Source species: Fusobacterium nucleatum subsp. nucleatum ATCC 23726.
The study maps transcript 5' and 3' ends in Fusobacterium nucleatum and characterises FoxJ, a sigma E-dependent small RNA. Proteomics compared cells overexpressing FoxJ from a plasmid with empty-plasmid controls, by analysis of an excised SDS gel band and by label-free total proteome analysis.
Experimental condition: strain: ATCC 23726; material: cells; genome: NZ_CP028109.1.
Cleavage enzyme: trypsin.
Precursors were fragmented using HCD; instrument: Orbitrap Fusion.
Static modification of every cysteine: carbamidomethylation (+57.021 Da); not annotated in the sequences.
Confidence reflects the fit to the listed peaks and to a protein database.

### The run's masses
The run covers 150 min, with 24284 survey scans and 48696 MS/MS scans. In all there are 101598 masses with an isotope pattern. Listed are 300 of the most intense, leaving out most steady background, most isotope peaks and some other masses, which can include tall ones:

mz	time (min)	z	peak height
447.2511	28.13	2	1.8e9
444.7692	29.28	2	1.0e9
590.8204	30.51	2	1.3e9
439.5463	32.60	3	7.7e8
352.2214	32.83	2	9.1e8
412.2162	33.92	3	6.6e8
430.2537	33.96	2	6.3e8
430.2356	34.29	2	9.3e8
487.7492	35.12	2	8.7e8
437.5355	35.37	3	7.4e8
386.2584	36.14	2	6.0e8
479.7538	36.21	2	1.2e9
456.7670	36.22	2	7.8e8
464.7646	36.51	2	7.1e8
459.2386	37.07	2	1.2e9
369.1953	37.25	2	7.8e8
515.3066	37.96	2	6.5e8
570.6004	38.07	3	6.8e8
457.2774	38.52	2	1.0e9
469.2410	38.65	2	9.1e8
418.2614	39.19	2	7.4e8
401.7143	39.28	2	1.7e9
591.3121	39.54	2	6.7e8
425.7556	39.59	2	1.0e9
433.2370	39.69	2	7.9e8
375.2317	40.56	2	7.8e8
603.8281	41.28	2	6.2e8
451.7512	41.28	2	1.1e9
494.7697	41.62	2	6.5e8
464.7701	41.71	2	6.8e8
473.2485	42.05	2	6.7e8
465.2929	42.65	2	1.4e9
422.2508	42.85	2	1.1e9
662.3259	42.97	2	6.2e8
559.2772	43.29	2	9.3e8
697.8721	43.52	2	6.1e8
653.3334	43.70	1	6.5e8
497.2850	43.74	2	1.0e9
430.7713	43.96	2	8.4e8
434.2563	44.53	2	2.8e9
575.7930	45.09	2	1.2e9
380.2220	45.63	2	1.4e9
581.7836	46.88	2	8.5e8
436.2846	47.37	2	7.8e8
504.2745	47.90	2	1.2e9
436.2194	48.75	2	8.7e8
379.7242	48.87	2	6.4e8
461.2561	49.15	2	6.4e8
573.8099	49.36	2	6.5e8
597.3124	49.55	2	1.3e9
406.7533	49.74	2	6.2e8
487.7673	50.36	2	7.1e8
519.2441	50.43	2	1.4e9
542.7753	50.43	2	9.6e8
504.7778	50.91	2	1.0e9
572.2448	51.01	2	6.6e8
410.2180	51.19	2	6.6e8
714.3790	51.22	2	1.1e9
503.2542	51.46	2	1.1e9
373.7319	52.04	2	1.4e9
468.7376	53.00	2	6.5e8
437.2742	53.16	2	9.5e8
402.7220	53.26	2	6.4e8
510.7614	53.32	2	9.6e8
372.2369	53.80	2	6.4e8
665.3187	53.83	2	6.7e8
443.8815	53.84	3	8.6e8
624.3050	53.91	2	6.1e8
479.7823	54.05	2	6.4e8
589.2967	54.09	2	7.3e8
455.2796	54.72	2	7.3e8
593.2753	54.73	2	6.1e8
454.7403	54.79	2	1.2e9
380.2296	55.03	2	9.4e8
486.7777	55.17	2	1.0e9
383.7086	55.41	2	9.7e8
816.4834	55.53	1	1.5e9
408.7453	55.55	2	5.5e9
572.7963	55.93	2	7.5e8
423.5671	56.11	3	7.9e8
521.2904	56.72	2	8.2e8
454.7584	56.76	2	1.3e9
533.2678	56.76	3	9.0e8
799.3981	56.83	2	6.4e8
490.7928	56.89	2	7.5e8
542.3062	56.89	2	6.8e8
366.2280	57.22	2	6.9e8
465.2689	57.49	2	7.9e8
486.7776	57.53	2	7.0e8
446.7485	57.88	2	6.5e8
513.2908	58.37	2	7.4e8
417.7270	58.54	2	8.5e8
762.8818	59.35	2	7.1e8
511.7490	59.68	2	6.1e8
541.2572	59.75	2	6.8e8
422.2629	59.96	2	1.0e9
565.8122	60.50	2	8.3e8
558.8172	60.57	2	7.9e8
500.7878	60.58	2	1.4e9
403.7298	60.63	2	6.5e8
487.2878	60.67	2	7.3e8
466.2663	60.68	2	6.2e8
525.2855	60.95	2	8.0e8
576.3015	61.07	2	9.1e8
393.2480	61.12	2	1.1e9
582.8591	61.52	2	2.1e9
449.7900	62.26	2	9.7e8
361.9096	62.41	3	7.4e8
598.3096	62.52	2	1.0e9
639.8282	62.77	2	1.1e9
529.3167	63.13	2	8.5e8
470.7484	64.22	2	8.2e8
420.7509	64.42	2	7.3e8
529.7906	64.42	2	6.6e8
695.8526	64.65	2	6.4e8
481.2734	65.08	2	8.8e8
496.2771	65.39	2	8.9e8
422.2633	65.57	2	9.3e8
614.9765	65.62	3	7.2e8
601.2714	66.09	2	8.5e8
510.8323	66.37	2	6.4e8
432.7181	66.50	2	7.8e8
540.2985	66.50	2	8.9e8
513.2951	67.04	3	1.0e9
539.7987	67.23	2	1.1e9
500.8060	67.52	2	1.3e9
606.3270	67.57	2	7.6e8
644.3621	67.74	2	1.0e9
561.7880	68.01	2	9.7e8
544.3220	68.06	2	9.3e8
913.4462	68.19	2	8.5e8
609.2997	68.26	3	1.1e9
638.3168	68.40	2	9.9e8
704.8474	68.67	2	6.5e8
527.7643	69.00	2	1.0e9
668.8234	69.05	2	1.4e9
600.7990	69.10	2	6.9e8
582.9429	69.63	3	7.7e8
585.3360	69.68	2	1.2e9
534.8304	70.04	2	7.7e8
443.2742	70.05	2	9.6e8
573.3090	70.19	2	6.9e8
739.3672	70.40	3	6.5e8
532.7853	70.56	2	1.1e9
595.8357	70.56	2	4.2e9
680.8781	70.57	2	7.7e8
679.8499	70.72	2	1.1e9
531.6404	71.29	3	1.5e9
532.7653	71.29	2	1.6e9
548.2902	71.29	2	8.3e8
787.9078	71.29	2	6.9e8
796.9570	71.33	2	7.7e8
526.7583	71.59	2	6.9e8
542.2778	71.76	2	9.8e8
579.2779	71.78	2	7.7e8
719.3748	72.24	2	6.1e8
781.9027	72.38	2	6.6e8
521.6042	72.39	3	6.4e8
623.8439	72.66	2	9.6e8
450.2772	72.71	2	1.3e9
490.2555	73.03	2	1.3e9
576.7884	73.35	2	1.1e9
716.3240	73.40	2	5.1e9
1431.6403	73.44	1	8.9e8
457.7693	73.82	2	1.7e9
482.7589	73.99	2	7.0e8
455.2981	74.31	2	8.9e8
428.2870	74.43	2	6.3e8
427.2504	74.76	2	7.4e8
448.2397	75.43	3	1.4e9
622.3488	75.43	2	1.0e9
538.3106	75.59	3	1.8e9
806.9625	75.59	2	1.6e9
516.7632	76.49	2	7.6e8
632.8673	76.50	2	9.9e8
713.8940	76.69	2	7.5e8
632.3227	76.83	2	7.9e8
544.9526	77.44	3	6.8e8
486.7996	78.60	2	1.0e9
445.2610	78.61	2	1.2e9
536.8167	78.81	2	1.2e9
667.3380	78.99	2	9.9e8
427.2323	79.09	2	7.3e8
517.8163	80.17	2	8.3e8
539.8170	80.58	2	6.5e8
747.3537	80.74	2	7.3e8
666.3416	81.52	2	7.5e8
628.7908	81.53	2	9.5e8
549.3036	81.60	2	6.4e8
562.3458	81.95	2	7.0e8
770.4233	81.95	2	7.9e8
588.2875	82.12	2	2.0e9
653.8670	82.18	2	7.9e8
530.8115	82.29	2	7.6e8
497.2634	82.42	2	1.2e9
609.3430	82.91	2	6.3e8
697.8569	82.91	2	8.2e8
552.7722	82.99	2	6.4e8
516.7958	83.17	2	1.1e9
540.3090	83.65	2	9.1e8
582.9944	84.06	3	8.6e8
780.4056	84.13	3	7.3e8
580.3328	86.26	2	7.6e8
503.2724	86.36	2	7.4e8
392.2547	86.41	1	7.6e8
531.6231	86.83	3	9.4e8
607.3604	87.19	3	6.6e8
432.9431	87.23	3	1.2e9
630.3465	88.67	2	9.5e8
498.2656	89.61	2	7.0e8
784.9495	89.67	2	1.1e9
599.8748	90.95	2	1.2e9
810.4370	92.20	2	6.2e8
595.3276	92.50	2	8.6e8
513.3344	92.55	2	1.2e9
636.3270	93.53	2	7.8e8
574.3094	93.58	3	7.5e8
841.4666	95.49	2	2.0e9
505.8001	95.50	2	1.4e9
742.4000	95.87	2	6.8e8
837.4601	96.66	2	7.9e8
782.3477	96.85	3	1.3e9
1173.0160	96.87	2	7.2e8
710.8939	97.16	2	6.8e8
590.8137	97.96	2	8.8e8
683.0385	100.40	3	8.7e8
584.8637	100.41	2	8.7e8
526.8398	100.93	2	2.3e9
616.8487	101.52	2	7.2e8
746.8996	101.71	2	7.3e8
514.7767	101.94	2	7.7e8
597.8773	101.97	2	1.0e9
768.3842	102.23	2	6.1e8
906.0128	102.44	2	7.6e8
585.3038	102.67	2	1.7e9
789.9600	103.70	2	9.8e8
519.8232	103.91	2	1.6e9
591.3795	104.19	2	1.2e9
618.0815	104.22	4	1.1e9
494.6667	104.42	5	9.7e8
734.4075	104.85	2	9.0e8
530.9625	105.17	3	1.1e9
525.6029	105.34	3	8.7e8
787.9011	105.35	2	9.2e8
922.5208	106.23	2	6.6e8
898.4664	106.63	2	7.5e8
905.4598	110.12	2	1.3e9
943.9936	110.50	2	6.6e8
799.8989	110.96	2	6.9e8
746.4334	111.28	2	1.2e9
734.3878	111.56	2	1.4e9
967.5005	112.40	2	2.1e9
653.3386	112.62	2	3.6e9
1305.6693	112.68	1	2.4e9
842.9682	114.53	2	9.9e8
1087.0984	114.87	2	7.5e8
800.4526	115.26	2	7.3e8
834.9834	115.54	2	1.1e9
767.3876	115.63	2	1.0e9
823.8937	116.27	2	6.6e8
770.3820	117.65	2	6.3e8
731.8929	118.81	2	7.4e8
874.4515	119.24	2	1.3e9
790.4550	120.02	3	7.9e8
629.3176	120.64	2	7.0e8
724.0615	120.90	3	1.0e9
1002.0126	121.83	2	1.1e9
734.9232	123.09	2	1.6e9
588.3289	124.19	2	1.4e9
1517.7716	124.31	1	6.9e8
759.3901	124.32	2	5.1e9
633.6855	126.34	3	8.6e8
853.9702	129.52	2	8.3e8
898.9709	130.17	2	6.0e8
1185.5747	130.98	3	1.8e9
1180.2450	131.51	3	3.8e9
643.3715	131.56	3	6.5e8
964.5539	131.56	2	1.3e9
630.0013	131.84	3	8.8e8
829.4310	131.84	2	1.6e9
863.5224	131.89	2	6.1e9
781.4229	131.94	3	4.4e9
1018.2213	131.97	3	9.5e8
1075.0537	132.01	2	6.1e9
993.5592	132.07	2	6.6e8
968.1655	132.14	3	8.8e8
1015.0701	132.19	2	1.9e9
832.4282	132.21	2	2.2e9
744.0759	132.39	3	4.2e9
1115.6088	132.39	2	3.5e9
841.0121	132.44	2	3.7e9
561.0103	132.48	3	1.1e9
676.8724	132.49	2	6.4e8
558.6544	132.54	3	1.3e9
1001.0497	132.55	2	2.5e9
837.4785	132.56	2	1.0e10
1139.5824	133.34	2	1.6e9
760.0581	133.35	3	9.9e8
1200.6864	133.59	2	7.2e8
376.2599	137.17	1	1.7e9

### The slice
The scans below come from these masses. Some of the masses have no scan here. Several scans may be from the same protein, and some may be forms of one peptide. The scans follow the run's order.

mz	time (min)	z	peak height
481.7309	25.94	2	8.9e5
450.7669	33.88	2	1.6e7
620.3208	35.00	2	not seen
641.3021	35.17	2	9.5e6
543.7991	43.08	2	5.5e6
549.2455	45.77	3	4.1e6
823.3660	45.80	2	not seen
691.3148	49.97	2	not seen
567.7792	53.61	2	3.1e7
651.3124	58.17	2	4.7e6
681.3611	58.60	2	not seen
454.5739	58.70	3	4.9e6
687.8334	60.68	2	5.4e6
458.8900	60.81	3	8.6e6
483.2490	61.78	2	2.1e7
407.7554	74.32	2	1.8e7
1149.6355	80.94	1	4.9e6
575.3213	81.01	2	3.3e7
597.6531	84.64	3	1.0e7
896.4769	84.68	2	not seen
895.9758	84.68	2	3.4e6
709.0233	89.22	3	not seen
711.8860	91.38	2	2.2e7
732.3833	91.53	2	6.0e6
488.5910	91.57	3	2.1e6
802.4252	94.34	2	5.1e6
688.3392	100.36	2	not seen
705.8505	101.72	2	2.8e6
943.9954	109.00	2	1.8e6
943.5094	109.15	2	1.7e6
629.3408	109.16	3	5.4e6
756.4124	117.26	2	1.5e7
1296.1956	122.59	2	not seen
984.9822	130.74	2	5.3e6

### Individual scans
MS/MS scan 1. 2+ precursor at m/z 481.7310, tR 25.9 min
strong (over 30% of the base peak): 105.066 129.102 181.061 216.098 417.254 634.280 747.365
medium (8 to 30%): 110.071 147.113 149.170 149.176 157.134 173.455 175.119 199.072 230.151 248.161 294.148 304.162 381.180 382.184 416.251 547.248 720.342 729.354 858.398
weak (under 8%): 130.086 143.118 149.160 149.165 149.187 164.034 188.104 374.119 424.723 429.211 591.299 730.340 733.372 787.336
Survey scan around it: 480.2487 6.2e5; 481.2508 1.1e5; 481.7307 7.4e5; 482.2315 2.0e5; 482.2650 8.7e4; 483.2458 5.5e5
Fragment assignments:
175.119	y1
304.162	y2
547.248	y4
634.280	y5
747.365	y6
216.098	b2
729.354	y6-H2O
730.340	y6-NH3
858.398	y7-NH3
429.211	y7-H2O++
199.072	b2-NH3
188.104	a2
Candidate: SQLSNEER
Chance of being right: 99%
Source protein: Dephospho-CoA kinase (coaE, D5RF04)

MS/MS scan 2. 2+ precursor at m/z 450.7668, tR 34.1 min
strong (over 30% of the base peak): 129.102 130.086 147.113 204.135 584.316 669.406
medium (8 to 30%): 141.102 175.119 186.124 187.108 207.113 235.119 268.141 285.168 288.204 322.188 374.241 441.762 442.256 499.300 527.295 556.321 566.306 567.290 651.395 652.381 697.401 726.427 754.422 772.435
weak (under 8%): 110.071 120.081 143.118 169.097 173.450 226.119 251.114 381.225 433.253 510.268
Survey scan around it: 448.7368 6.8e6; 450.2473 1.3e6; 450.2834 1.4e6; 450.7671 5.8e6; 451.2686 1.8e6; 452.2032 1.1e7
Fragment assignments:
147.113	y1
204.135	y2
374.241	y4
285.168	b2
527.295	b4
584.316	b5
697.401	b6
754.422	b7
129.102	y1-H2O
130.086	y1-NH3
186.124	y2-H2O
187.108	y2-NH3
268.141	b2-NH3
381.225	b3-NH3
510.268	b4-NH3
566.306	b5-H2O
567.290	b5-NH3
499.300	a4
556.321	a5
669.406	a6
726.427	a7
441.762	parent-H2O++
442.256	parent-NH3++
Candidate: QRLEGIGK
Chance of being right: 99%
Source protein: Ribosome-binding factor A (rbfA, Q8RHJ7)

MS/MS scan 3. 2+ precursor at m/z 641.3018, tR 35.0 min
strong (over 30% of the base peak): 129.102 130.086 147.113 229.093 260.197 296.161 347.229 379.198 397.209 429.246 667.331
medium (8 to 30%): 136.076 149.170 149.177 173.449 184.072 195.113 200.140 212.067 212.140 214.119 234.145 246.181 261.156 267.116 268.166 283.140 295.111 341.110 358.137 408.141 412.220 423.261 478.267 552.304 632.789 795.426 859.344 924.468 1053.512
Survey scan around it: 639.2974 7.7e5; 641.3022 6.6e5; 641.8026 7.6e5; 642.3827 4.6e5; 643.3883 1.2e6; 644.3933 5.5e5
Fragment assignments:
147.113	y1
260.197	y2
423.261	y3
552.304	y4
667.331	y5
795.426	y6
924.468	y7
1053.512	y8
229.093	b2
358.137	b3
859.344	b7
129.102	y1-H2O
130.086	y1-NH3
212.067	b2-NH3
341.110	b3-NH3
632.789	parent-NH3++
408.141	int(DEY)
136.076	immonium Y
Candidate: NNEEKDEYLK
Chance of being right: 99%
Source protein: dTMP kinase (tmk, D5RBS9)

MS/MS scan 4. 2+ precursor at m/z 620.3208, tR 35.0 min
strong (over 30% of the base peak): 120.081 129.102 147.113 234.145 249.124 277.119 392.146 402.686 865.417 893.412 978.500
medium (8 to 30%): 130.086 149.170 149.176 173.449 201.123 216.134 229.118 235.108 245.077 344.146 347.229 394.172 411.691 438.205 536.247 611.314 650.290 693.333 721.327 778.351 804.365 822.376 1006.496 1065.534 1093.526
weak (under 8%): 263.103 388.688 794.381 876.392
Fragment assignments:
147.113	y1
234.145	y2
347.229	y3
536.247	b4
650.290	b5
721.327	b6
822.376	b7
411.691	b7++
893.412	b8
1006.496	b9
1093.526	b10
129.102	y1-H2O
130.086	y1-NH3
216.134	y2-H2O
804.365	b7-H2O
402.686	b7-H2O++
876.392	b8-NH3
438.205	b8-H2O++
693.333	a6
794.381	a7
865.417	a8
978.500	a9
1065.534	a10
611.314	parent-H2O++
201.123	int(IS)
Candidate: RSYENATAISK
Chance of being right: 99%
Source protein: dTMP kinase (tmk, D5RBS9)

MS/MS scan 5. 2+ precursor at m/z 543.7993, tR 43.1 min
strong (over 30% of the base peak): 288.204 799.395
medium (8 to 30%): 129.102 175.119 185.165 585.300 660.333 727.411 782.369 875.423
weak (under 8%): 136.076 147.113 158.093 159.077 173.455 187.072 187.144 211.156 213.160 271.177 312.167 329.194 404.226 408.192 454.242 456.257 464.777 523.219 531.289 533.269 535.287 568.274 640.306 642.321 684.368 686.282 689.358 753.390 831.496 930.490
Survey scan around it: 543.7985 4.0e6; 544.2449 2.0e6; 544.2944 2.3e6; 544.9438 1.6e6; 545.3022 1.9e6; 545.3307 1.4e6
Fragment assignments:
175.119	y1
288.204	y2
930.490	y8
456.257	b4
585.300	b5
684.368	b6
799.395	b7
158.093	y1-NH3
271.177	y2-NH3
568.274	b5-NH3
782.369	b7-NH3
535.287	parent-NH3++
Candidate: RVAEEVDIR
Chance of being right: 99%
Source protein: Ribosome-binding factor A (rbfA, Q8RHJ7)

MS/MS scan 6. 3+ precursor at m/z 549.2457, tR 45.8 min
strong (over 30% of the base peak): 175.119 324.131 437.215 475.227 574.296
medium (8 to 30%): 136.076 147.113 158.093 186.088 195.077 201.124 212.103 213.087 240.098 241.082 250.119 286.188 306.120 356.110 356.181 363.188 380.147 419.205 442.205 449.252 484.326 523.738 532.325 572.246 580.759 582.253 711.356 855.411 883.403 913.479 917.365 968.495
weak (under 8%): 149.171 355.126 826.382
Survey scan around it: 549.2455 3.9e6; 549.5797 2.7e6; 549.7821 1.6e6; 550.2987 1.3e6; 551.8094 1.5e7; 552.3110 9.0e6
Fragment assignments:
175.119	y1
475.227	y4
574.296	y5
711.356	y6
356.181	y6++
826.382	y7
883.403	y8
442.205	y8++
523.738	y9++
580.759	y10++
158.093	y1-NH3
572.246	y10-NH3++
240.098	b2-H2O
241.082	b2-NH3
355.126	b3-H2O
356.110	b3-NH3
582.253	b5-H2O
917.365	b8-H2O
136.076	immonium Y
Candidate: QEDLNYGDHVGNER
Chance of being right: 99%
Source protein: Acyl-CoA thioester hydrolase, YbgC/YbaW family (HMPREF0397_0978, D5RCP3)

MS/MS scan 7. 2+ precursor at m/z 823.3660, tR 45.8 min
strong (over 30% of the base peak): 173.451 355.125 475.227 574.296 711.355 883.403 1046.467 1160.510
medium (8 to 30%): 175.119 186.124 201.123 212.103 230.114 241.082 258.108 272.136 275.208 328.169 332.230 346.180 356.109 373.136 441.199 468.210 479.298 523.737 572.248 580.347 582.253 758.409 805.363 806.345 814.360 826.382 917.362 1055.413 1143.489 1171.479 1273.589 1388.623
Same neutral mass as scan 6, at another charge and at about the same time. Recurring here: scan 6's y1, y4, y5, y6, y7, y8 and y9++.
Fragment assignments:
175.119	y1
475.227	y4
574.296	y5
711.355	y6
826.382	y7
883.403	y8
1046.467	y9
523.737	y9++
1160.510	y10
1273.589	y11
1388.623	y12
258.108	b2
373.136	b3
1143.489	y10-NH3
572.248	y10-NH3++
241.082	b2-NH3
355.125	b3-H2O
356.109	b3-NH3
468.210	b4-H2O
582.253	b5-H2O
917.362	b8-H2O
1055.413	b9-NH3
230.114	a2
814.360	parent-H2O++
Candidate: QEDLNYGDHVGNER
Chance of being right: 99%
Source protein: Acyl-CoA thioester hydrolase, YbgC/YbaW family (HMPREF0397_0978, D5RCP3)

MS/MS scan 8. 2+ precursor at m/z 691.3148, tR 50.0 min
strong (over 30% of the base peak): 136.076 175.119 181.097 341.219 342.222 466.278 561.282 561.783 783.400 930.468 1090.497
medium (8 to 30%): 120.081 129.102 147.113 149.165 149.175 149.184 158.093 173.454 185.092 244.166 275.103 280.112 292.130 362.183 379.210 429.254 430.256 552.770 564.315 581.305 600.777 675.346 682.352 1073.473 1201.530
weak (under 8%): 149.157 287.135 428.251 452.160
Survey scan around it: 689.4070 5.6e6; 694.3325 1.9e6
Fragment assignments:
175.119	y1
466.278	y3
581.305	y4
682.352	y5
783.400	y6
930.468	y7
1090.497	y8
292.130	b2
452.160	b3
158.093	y1-NH3
1073.473	y8-NH3
1201.530	y9-NH3
600.777	y9-H2O++
275.103	b2-NH3
120.081	immonium F
136.076	immonium Y
Candidate: YQCFTTDYKR
Chance of being right: 99%
Source protein: site-specific DNA-methyltransferase (adenine-specific) (HMPREF0397_1795, D5RF10)

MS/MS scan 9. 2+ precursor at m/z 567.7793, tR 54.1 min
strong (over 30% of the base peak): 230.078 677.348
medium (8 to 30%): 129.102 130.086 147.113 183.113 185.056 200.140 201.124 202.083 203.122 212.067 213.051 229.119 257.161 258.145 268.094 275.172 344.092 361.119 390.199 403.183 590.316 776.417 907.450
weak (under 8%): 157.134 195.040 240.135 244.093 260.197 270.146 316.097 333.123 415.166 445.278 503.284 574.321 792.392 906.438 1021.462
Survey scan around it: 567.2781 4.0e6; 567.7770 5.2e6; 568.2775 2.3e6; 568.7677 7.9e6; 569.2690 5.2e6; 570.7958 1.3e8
Fragment assignments:
147.113	y1
260.197	y2
445.278	y4
574.321	y5
792.392	y7
906.438	y8
1021.462	y9
229.119	b2
129.102	y1-H2O
130.086	y1-NH3
201.124	a2
Candidate: LDNSMENAIK
Chance of being right: 99%
Source protein: Ribosome-binding factor A (rbfA, Q8RHJ7)

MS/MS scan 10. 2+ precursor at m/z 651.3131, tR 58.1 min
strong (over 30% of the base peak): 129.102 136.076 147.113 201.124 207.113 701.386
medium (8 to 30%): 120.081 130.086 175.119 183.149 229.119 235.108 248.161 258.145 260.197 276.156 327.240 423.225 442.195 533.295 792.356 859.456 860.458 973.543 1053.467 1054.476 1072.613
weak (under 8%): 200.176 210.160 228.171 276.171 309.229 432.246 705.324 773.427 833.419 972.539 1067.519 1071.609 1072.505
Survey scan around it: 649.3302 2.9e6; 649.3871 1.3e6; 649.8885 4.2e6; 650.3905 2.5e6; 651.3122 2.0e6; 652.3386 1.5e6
Fragment assignments:
147.113	y1
276.156	y2
705.324	y5
833.419	y6
1067.519	y8
235.108	b2
129.102	y1-H2O
130.086	y1-NH3
258.145	y2-H2O
207.113	a2
120.081	immonium F
136.076	immonium Y
Candidate: YASFKQDWEK
Chance of being right: 99%
Source protein: dTMP kinase (tmk, D5RBS9)

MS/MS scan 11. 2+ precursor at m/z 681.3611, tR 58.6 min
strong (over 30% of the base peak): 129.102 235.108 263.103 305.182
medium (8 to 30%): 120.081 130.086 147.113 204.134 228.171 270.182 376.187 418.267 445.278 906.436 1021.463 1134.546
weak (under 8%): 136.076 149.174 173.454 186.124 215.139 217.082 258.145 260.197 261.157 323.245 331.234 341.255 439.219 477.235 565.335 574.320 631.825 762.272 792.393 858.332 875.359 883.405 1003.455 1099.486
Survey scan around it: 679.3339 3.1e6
Relative to scan 9, this peptide measures about 227.16 Da heavier. The peaks in common include that scan's y1, y2, y4, y5, y7, y8 and y9.
Fragment assignments:
147.113	y1
260.197	y2
331.234	y3
445.278	y4
574.320	y5
792.393	y7
906.436	y8
1021.463	y9
1134.546	y10
631.825	y11++
228.171	b2
341.255	b3
129.102	y1-H2O
130.086	y1-NH3
1003.455	y9-H2O
323.245	b3-H2O
Candidate: VKLDNSMENAIK
Chance of being right: 99%
Source protein: Ribosome-binding factor A (rbfA, Q8RHJ7)

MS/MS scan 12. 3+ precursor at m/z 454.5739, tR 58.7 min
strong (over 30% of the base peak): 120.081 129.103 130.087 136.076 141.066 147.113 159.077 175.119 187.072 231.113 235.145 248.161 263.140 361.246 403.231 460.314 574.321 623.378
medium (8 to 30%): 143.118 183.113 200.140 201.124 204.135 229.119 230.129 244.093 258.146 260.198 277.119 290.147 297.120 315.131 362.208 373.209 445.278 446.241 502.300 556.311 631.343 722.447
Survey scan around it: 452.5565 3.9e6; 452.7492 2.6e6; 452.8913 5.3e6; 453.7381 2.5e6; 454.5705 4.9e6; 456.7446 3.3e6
The same neutral mass as scan 11, at another charge and at about the same time. Shared peaks include scan 11's y1, y2, y4 and y5.
Fragment assignments:
147.113	y1
260.198	y2
445.278	y4
574.321	y5
129.103	y1-H2O
130.087	y1-NH3
556.311	y5-H2O
Candidate: VKLDNSMENAIK
Chance of being right: 90%
Source protein: Ribosome-binding factor A (rbfA, Q8RHJ7)

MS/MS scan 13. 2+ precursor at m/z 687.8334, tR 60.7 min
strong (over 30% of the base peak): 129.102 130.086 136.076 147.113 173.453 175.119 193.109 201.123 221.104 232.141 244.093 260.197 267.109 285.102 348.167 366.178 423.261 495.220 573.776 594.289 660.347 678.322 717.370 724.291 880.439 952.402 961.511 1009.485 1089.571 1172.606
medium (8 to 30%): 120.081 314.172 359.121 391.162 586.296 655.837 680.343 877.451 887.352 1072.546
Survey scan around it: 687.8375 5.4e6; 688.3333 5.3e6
Fragment assignments:
147.113	y1
260.197	y2
423.261	y3
880.439	y7
1009.485	y8
573.776	y9++
366.178	b3
495.220	b4
594.289	b5
952.402	b8
129.102	y1-H2O
130.086	y1-NH3
348.167	b3-H2O
201.123	a2
244.093	int(NE)
267.109	int(HE)
359.121	int(NED)
136.076	immonium Y
Candidate: DIHEVNEDYLK
Chance of being right: 99%
Source protein: dTMP kinase (tmk, D5RBS9)

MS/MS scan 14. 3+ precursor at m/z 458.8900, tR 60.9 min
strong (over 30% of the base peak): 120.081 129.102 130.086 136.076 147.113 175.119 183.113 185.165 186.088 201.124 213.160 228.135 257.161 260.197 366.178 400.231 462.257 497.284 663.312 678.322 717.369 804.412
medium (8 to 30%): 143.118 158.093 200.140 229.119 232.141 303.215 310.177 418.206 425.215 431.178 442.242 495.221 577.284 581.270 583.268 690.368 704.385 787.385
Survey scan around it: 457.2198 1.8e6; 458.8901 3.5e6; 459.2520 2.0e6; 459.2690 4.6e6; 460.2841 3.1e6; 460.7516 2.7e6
Same neutral mass as scan 13, in a different charge state and at about the same time. Recurring here: that scan's b3, b4, y1 and y2.
Fragment assignments:
147.113	y1
260.197	y2
229.119	b2
366.178	b3
495.221	b4
129.102	y1-H2O
130.086	y1-NH3
201.124	a2
136.076	immonium Y
Candidate: DIHEVNEDYLK
Chance of being right: 99%
Source protein: dTMP kinase (tmk, D5RBS9)

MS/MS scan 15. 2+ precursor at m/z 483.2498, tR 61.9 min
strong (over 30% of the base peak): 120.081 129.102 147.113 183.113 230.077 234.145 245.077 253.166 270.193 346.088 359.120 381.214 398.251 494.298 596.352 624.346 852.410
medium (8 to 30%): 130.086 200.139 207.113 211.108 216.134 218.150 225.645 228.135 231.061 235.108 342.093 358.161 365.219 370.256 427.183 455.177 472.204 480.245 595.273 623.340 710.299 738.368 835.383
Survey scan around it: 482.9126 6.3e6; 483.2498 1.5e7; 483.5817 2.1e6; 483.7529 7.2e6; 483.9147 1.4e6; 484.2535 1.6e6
Fragment assignments:
147.113	y1
234.145	y2
381.214	y3
494.298	y4
623.340	y5
738.368	y6
852.410	y7
228.135	b2
472.204	b4
129.102	y1-H2O
130.086	y1-NH3
216.134	y2-H2O
835.383	y7-NH3
211.108	b2-NH3
455.177	b4-NH3
200.139	a2
358.161	int(DEI)
359.120	int(NDE)
120.081	immonium F
Candidate: INDEIFSK
Chance of being right: 99%
Source protein: dTMP kinase (tmk, D5RBS9)

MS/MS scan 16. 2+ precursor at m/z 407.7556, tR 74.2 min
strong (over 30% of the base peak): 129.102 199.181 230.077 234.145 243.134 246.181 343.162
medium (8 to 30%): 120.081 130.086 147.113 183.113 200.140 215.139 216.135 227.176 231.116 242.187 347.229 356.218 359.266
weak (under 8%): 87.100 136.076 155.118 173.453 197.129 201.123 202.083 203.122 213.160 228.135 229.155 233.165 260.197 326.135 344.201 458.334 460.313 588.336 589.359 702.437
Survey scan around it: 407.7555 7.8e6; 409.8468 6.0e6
Fragment assignments:
246.181	y2
359.266	y3
588.336	y5
227.176	b2
229.155	y2-NH3
199.181	a2
343.162	int(LND)
Candidate: LLNDLKV
Chance of being right: 45%
Lower-ranked matches: NLDLIVK - 25%
Source protein: Ribosome-binding factor A (rbfA, Q8RHJ7), if the peptide is right

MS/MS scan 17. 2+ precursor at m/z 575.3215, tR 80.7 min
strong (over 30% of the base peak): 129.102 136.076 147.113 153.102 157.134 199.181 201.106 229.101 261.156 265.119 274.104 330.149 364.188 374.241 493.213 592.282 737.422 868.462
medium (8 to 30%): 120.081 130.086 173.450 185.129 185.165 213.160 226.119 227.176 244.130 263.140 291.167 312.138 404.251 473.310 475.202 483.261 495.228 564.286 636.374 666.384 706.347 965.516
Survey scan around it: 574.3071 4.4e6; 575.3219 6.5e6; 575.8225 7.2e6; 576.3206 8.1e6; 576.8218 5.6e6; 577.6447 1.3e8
Fragment assignments:
147.113	y1
261.156	y2
374.241	y3
473.310	y4
636.374	y5
737.422	y6
868.462	y7
965.516	y8
483.261	y8++
185.129	b2
129.102	y1-H2O
130.086	y1-NH3
244.130	y2-NH3
157.134	a2
185.165	int(VI-CO)
201.106	int(PM-CO)
213.160	int(VI)
229.101	int(PM)
263.140	int(YV)
265.119	int(TY)
312.138	int(PMT-H2O)
330.149	int(PMT)
364.188	int(TYV)
493.213	int(PMTY)
495.228	int(MTYV)
592.282	int(PMTYV)
136.076	immonium Y
Candidate: ALPMTYVINK
Chance of being right: 99%
Source protein: Redoxin family protein (tlpA2, D5RAB5)

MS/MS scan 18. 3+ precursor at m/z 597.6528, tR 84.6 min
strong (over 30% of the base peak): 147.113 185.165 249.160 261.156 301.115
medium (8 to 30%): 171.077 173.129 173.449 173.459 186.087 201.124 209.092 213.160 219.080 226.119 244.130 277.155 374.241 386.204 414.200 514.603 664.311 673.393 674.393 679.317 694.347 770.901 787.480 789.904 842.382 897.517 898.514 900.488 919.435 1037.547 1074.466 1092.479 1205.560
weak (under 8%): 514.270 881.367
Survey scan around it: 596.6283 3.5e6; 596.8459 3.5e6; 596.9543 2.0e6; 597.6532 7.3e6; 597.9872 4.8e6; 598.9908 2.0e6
Fragment assignments:
147.113	y1
261.156	y2
374.241	y3
900.488	y7
1037.547	y8
789.904	y13++
213.160	b2
244.130	y2-NH3
185.165	a2
301.115	int(AND)
414.200	int(IAND)
Candidate: VIANDIQHYSYILNK
Chance of being right: 90%
Source protein: site-specific DNA-methyltransferase (adenine-specific) (HMPREF0397_1795, D5RF10)

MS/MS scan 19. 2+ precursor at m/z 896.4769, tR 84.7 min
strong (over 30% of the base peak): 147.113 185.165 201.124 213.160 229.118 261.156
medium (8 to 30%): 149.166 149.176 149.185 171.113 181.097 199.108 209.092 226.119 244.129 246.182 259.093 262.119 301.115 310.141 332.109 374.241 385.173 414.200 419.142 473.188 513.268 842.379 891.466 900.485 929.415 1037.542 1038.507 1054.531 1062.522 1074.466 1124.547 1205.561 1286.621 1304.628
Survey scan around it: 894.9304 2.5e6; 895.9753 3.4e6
Fragment assignments:
147.113	y1
261.156	y2
374.241	y3
900.485	y7
1037.542	y8
213.160	b2
513.268	b5
891.466	b8
1054.531	b9
1304.628	b11
244.129	y2-NH3
1124.547	b10-NH3
1286.621	b11-H2O
185.165	a2
201.124	int(DI-CO)
229.118	int(DI)
301.115	int(AND)
414.200	int(IAND)
Candidate: VIANDIQHYSYILNK as its M+1 isotope
Chance of being right: 99%
Source protein: site-specific DNA-methyltransferase (adenine-specific) (HMPREF0397_1795, D5RF10)

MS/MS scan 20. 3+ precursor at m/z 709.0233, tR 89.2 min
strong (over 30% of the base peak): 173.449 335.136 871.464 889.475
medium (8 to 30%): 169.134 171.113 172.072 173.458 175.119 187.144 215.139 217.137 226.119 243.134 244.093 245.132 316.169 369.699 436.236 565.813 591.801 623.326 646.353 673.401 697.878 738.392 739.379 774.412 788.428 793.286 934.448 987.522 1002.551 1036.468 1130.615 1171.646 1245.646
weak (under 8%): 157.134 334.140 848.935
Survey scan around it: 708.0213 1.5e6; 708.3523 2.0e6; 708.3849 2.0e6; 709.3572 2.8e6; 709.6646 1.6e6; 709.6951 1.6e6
Fragment assignments:
673.401	y5
788.428	y6
889.475	y7
1002.551	y8
1130.615	y10
565.813	y10++
1245.646	y11
623.326	y11++
172.072	b2
335.136	b3
871.464	y7-H2O
436.236	y7-H2O++
187.144	int(IT-CO)
215.139	int(IT)
243.134	int(LE)
244.093	int(N(deam)GA)
334.140	int(EGF)
Candidate: NGYLEGFVN(deam)GAITDEQLRK
Chance of being right: 90%
Source protein: Redoxin family protein (tlpA2, D5RAB5)

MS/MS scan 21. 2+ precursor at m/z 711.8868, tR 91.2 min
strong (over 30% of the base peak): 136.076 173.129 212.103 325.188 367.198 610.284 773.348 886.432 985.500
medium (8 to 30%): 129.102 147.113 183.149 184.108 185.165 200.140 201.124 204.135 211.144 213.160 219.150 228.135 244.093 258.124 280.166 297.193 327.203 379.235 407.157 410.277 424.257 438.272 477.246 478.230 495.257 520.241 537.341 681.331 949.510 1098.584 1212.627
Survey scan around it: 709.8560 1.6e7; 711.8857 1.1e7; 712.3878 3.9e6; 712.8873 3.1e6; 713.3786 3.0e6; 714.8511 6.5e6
Fragment assignments:
147.113	y1
204.135	y2
367.198	y3
495.257	y4
610.284	y5
773.348	y6
886.432	y7
985.500	y8
1098.584	y9
1212.627	y10
211.144	b2
325.188	b3
438.272	b4
537.341	b5
129.102	y1-H2O
477.246	y4-H2O
478.230	y4-NH3
183.149	a2
297.193	a3
410.277	a4
184.108	int(PN-CO)
185.165	int(IV-CO)
200.140	int(NI-CO)
212.103	int(PN)
213.160	int(IV)
228.135	int(NI)
244.093	int(DQ)
327.203	int(NIV)
407.157	int(YDQ)
424.257	int(PNIV)
520.241	int(LYDQ)
136.076	immonium Y
Candidate: LPNIVLYDQYGK
Chance of being right: 99%
Source protein: Redoxin family protein (tlpA2, D5RAB5)

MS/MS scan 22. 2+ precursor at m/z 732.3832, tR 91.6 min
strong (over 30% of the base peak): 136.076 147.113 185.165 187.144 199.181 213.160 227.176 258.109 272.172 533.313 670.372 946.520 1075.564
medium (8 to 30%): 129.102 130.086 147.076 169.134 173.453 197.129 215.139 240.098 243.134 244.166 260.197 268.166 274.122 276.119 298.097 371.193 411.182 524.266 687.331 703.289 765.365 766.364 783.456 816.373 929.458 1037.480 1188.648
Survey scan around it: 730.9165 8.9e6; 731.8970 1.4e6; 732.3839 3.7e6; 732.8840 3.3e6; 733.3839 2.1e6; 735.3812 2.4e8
Fragment assignments:
147.113	y1
260.197	y2
533.313	y4
670.372	y5
783.456	y6
946.520	y7
1075.564	y8
1188.648	y9
276.119	b3
129.102	y1-H2O
130.086	y1-NH3
258.109	b3-H2O
371.193	b4-H2O
147.076	a2
411.182	int(LHC)
524.266	int(LHCL)
136.076	immonium Y
Candidate: SSTIEYLHCLIK
Chance of being right: 99%
Source protein: site-specific DNA-methyltransferase (adenine-specific) (HMPREF0397_1795, D5RF10)

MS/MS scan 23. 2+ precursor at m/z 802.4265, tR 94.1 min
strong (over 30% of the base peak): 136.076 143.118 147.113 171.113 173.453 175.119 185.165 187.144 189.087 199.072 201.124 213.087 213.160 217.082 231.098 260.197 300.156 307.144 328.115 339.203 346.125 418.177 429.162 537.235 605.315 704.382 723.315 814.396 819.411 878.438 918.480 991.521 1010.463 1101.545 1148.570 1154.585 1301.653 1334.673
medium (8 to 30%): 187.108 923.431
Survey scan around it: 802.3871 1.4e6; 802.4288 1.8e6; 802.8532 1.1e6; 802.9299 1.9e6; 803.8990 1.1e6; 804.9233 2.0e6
Fragment assignments:
147.113	y1
260.197	y2
605.315	y5
704.382	y6
819.411	y7
918.480	y8
1148.570	y10
1334.673	y12
171.113	b2
339.203	b4-H2O
143.118	a2
328.115	int(TED-H2O)
346.125	int(TED)
Candidate: GLVSVTEVDVTEDLK
Chance of being right: 99%
Source protein: Ribosome-binding factor A (rbfA, Q8RHJ7)

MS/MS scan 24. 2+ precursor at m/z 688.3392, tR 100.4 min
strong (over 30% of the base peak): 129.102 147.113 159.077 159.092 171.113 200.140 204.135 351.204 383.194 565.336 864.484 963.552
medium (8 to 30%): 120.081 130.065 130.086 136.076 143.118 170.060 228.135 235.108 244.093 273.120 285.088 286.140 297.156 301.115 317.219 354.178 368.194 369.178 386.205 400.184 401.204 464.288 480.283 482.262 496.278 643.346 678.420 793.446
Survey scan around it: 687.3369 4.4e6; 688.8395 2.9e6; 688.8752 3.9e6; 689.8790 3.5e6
Fragment assignments:
147.113	y1
317.219	y3
480.283	y4
643.346	y5
129.102	y1-H2O
130.086	y1-NH3
120.081	immonium F
136.076	immonium Y
159.092	immonium W
Candidate: WDNFGIYYGIK
Chance of being right: 90%
Source protein: Outer membrane protein beta-barrel domain-containing protein (HMPREF0397_1133, D5RD48)

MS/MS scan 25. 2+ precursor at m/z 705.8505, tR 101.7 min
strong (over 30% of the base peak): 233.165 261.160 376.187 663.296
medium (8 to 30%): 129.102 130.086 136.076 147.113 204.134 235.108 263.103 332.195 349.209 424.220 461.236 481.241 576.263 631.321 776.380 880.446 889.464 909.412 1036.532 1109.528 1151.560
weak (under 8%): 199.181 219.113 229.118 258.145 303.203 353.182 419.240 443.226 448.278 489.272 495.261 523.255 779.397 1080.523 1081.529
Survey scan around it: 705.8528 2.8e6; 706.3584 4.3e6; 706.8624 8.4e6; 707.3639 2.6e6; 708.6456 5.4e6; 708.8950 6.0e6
Fragment assignments: none made
Candidate: not identified

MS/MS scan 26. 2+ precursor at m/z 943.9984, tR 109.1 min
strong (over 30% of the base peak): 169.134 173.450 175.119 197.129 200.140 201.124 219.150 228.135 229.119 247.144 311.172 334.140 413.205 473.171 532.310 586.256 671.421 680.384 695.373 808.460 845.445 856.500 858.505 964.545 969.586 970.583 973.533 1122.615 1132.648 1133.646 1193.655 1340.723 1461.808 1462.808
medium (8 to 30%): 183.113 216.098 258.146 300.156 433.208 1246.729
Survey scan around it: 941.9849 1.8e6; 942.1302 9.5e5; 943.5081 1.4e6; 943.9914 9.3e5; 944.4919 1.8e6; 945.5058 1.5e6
Fragment assignments:
695.373	y6
808.460	y7
964.545	y9
1122.615	y11
1193.655	y12
1340.723	y13
247.144	b2
433.208	b4
219.150	a2
216.098	int(GTG)
258.146	int(TGV)
300.156	int(ADL)
334.140	int(FAD)
Candidate: VFADLFAGTGVIGSEFKK as its M+1 isotope
Chance of being right: 90%
Source protein: site-specific DNA-methyltransferase (adenine-specific) (HMPREF0397_1795, D5RF10)

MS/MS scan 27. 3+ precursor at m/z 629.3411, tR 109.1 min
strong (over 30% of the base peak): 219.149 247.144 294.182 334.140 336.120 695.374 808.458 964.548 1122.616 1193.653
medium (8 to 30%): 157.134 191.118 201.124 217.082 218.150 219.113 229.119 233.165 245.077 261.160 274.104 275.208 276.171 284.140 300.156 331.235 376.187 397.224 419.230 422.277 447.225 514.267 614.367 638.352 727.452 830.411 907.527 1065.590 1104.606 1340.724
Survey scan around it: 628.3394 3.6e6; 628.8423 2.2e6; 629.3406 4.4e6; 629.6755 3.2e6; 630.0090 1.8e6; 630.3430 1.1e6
Fragment assignments:
275.208	y2
422.277	y3
638.352	y5
695.374	y6
808.458	y7
907.527	y8
964.548	y9
1065.590	y10
1122.616	y11
1193.653	y12
1340.724	y13
247.144	b2
1104.606	y11-H2O
219.149	a2
191.118	int(FA-CO)
201.124	int(DL-CO)
217.082	int(SE)
219.113	int(FA)
229.119	int(DL)
233.165	int(LF-CO)
261.160	int(LF)
274.104	int(GSE)
276.171	int(FK)
300.156	int(ADL)
334.140	int(FAD)
376.187	int(DLF)
447.225	int(FADL)
Candidate: VFADLFAGTGVIGSEFKK
Chance of being right: 99%
Source protein: site-specific DNA-methyltransferase (adenine-specific) (HMPREF0397_1795, D5RF10)

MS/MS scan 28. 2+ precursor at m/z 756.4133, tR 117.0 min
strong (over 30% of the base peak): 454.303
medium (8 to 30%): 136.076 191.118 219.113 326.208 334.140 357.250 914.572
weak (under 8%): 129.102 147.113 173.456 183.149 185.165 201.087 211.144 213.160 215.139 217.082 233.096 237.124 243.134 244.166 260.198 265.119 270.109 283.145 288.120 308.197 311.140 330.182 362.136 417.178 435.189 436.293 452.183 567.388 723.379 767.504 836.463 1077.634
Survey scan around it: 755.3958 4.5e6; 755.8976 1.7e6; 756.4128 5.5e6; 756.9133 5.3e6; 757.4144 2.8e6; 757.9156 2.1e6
Fragment assignments:
147.113	y1
260.198	y2
357.250	y3
454.303	y4
567.388	y5
767.504	y7
914.572	y8
1077.634	y9
219.113	b2
334.140	b3
435.189	b4
129.102	y1-H2O
436.293	y4-H2O
417.178	b4-H2O
191.118	a2
183.149	int(LP-CO)
211.144	int(LP)
217.082	int(DT)
237.124	int(TY-CO)
265.119	int(TY)
270.109	int(ADT-H2O)
283.145	int(YF-CO)
288.120	int(ADT)
308.197	int(LPP)
311.140	int(YF)
136.076	immonium Y
Candidate: FADTYFSILPPLK
Chance of being right: 99%
Source protein: Ribosome-binding factor A (rbfA, Q8RHJ7)

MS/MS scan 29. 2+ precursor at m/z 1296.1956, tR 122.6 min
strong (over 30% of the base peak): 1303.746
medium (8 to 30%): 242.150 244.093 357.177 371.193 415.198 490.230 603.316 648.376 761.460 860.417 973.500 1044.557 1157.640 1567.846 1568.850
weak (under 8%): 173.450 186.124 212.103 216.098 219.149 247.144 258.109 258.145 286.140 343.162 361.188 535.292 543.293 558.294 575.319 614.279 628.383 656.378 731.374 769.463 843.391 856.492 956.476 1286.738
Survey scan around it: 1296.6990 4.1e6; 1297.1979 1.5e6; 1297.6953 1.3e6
Fragment assignments:
1044.557	y9
1157.640	y10
Candidate: SVQEEIISTFGNKILDKNGNIDR as its M+1 isotope
Chance of being right: 55%
Lower-ranked matches: LNKANNTLEGYSEEGKLIGVNSLK - 15%
Source protein: a variant or close relative of Dephospho-CoA kinase (coaE, D5RF04), if the peptide is right

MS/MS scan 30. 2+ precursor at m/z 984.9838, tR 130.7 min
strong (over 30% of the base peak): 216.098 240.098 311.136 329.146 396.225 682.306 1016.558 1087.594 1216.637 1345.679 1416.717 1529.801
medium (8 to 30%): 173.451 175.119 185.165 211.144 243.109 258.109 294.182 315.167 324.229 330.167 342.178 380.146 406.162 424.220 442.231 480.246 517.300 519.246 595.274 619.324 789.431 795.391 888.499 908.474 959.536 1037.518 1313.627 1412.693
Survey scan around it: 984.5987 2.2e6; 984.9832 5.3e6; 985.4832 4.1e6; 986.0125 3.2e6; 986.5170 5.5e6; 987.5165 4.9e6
Fragment assignments:
294.182	y2
480.246	y4
595.274	y5
682.306	y6
795.391	y7
908.474	y8
1037.518	y9
1313.627	y11
1412.693	y12
216.098	b2
315.167	b3
342.178	int(QVN)
406.162	int(FEE)
519.246	int(FEEL)
Candidate: SQVNQVFEELISDADFK
Chance of being right: 99%
Source protein: site-specific DNA-methyltransferase (adenine-specific) (HMPREF0397_1795, D5RF10)

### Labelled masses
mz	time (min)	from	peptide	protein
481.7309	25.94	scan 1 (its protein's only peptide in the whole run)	SQLSNEER	coaE (rests on one peptide)
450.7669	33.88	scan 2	QRLEGIGK	rbfA
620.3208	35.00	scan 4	RSYENATAISK	tmk
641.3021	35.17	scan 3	NNEEKDEYLK	tmk
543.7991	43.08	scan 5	RVAEEVDIR	rbfA
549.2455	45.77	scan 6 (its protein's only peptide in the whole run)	QEDLNYGDHVGNER	Acyl-CoA thioester hydrolase, YbgC/YbaW family (D5RCP3) (rests on one peptide)
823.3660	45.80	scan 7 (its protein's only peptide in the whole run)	QEDLNYGDHVGNER	Acyl-CoA thioester hydrolase, YbgC/YbaW family (D5RCP3) (rests on one peptide)
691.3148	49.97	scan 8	YQCFTTDYKR	site-specific DNA-methyltransferase (adenine-specific) (D5RF10)
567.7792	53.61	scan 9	LDNSMENAIK	rbfA
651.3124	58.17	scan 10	YASFKQDWEK	tmk
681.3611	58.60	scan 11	VKLDNSMENAIK	rbfA
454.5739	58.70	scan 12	VKLDNSMENAIK	rbfA
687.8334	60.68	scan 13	DIHEVNEDYLK	tmk
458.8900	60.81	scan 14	DIHEVNEDYLK	tmk
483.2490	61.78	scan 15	INDEIFSK	tmk
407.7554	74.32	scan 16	LLNDLKV (only a guess)	rbfA, if the peptide is right
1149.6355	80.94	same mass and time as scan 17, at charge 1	ALPMTYVINK	tlpA2
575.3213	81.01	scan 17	ALPMTYVINK	tlpA2
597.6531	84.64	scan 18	VIANDIQHYSYILNK	site-specific DNA-methyltransferase (adenine-specific) (D5RF10)
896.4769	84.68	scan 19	VIANDIQHYSYILNK as its M+1 isotope	site-specific DNA-methyltransferase (adenine-specific) (D5RF10)
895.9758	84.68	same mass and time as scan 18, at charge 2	VIANDIQHYSYILNK	site-specific DNA-methyltransferase (adenine-specific) (D5RF10)
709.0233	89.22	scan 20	NGYLEGFVN(deam)GAITDEQLRK	tlpA2
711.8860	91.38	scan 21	LPNIVLYDQYGK	tlpA2
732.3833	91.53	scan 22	SSTIEYLHCLIK	site-specific DNA-methyltransferase (adenine-specific) (D5RF10)
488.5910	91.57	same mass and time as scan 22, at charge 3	SSTIEYLHCLIK	site-specific DNA-methyltransferase (adenine-specific) (D5RF10)
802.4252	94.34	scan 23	GLVSVTEVDVTEDLK	rbfA
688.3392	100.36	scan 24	WDNFGIYYGIK	Outer membrane protein beta-barrel domain-containing protein (D5RD48)
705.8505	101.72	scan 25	unassigned	-
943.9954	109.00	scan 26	VFADLFAGTGVIGSEFKK as its M+1 isotope	site-specific DNA-methyltransferase (adenine-specific) (D5RF10)
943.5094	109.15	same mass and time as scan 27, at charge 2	VFADLFAGTGVIGSEFKK	site-specific DNA-methyltransferase (adenine-specific) (D5RF10)
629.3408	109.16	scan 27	VFADLFAGTGVIGSEFKK	site-specific DNA-methyltransferase (adenine-specific) (D5RF10)
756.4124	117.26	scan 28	FADTYFSILPPLK	rbfA
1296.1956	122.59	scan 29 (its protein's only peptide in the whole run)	SVQEEIISTFGNKILDKNGNIDR as its M+1 isotope (uncertain)	a variant or close relative of coaE, if the peptide is right (rests on one peptide)
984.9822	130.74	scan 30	SQVNQVFEELISDADFK	site-specific DNA-methyltransferase (adenine-specific) (D5RF10)

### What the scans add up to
- Scans 2, 5, 9, 11, 12, 23 and 28: 6 peptides of Ribosome-binding factor A (rbfA, Q8RHJ7). These scans cover residues 4-11, 32-59, 84-92 and 99-110 of its 120 residues. Scan 16 may belong here too.
- Scans 3, 4, 10, 13, 14 and 15: 5 peptides of dTMP kinase (tmk, D5RBS9). These scans cover residues 78-87, 114-123, 169-190 and 211-218 of its 225 residues.
- Scans 8, 18, 19, 22, 26, 27 and 30: 5 peptides of site-specific DNA-methyltransferase (adenine-specific) (HMPREF0397_1795, D5RF10). These scans cover residues 30-47, 52-66, 255-271, 298-307 and 321-332 of its 333 residues.
- Scans 17, 20 and 21: 3 peptides of Redoxin family protein (tlpA2, D5RAB5). These scans cover residues 33-44 and 142-170 of its 179 residues.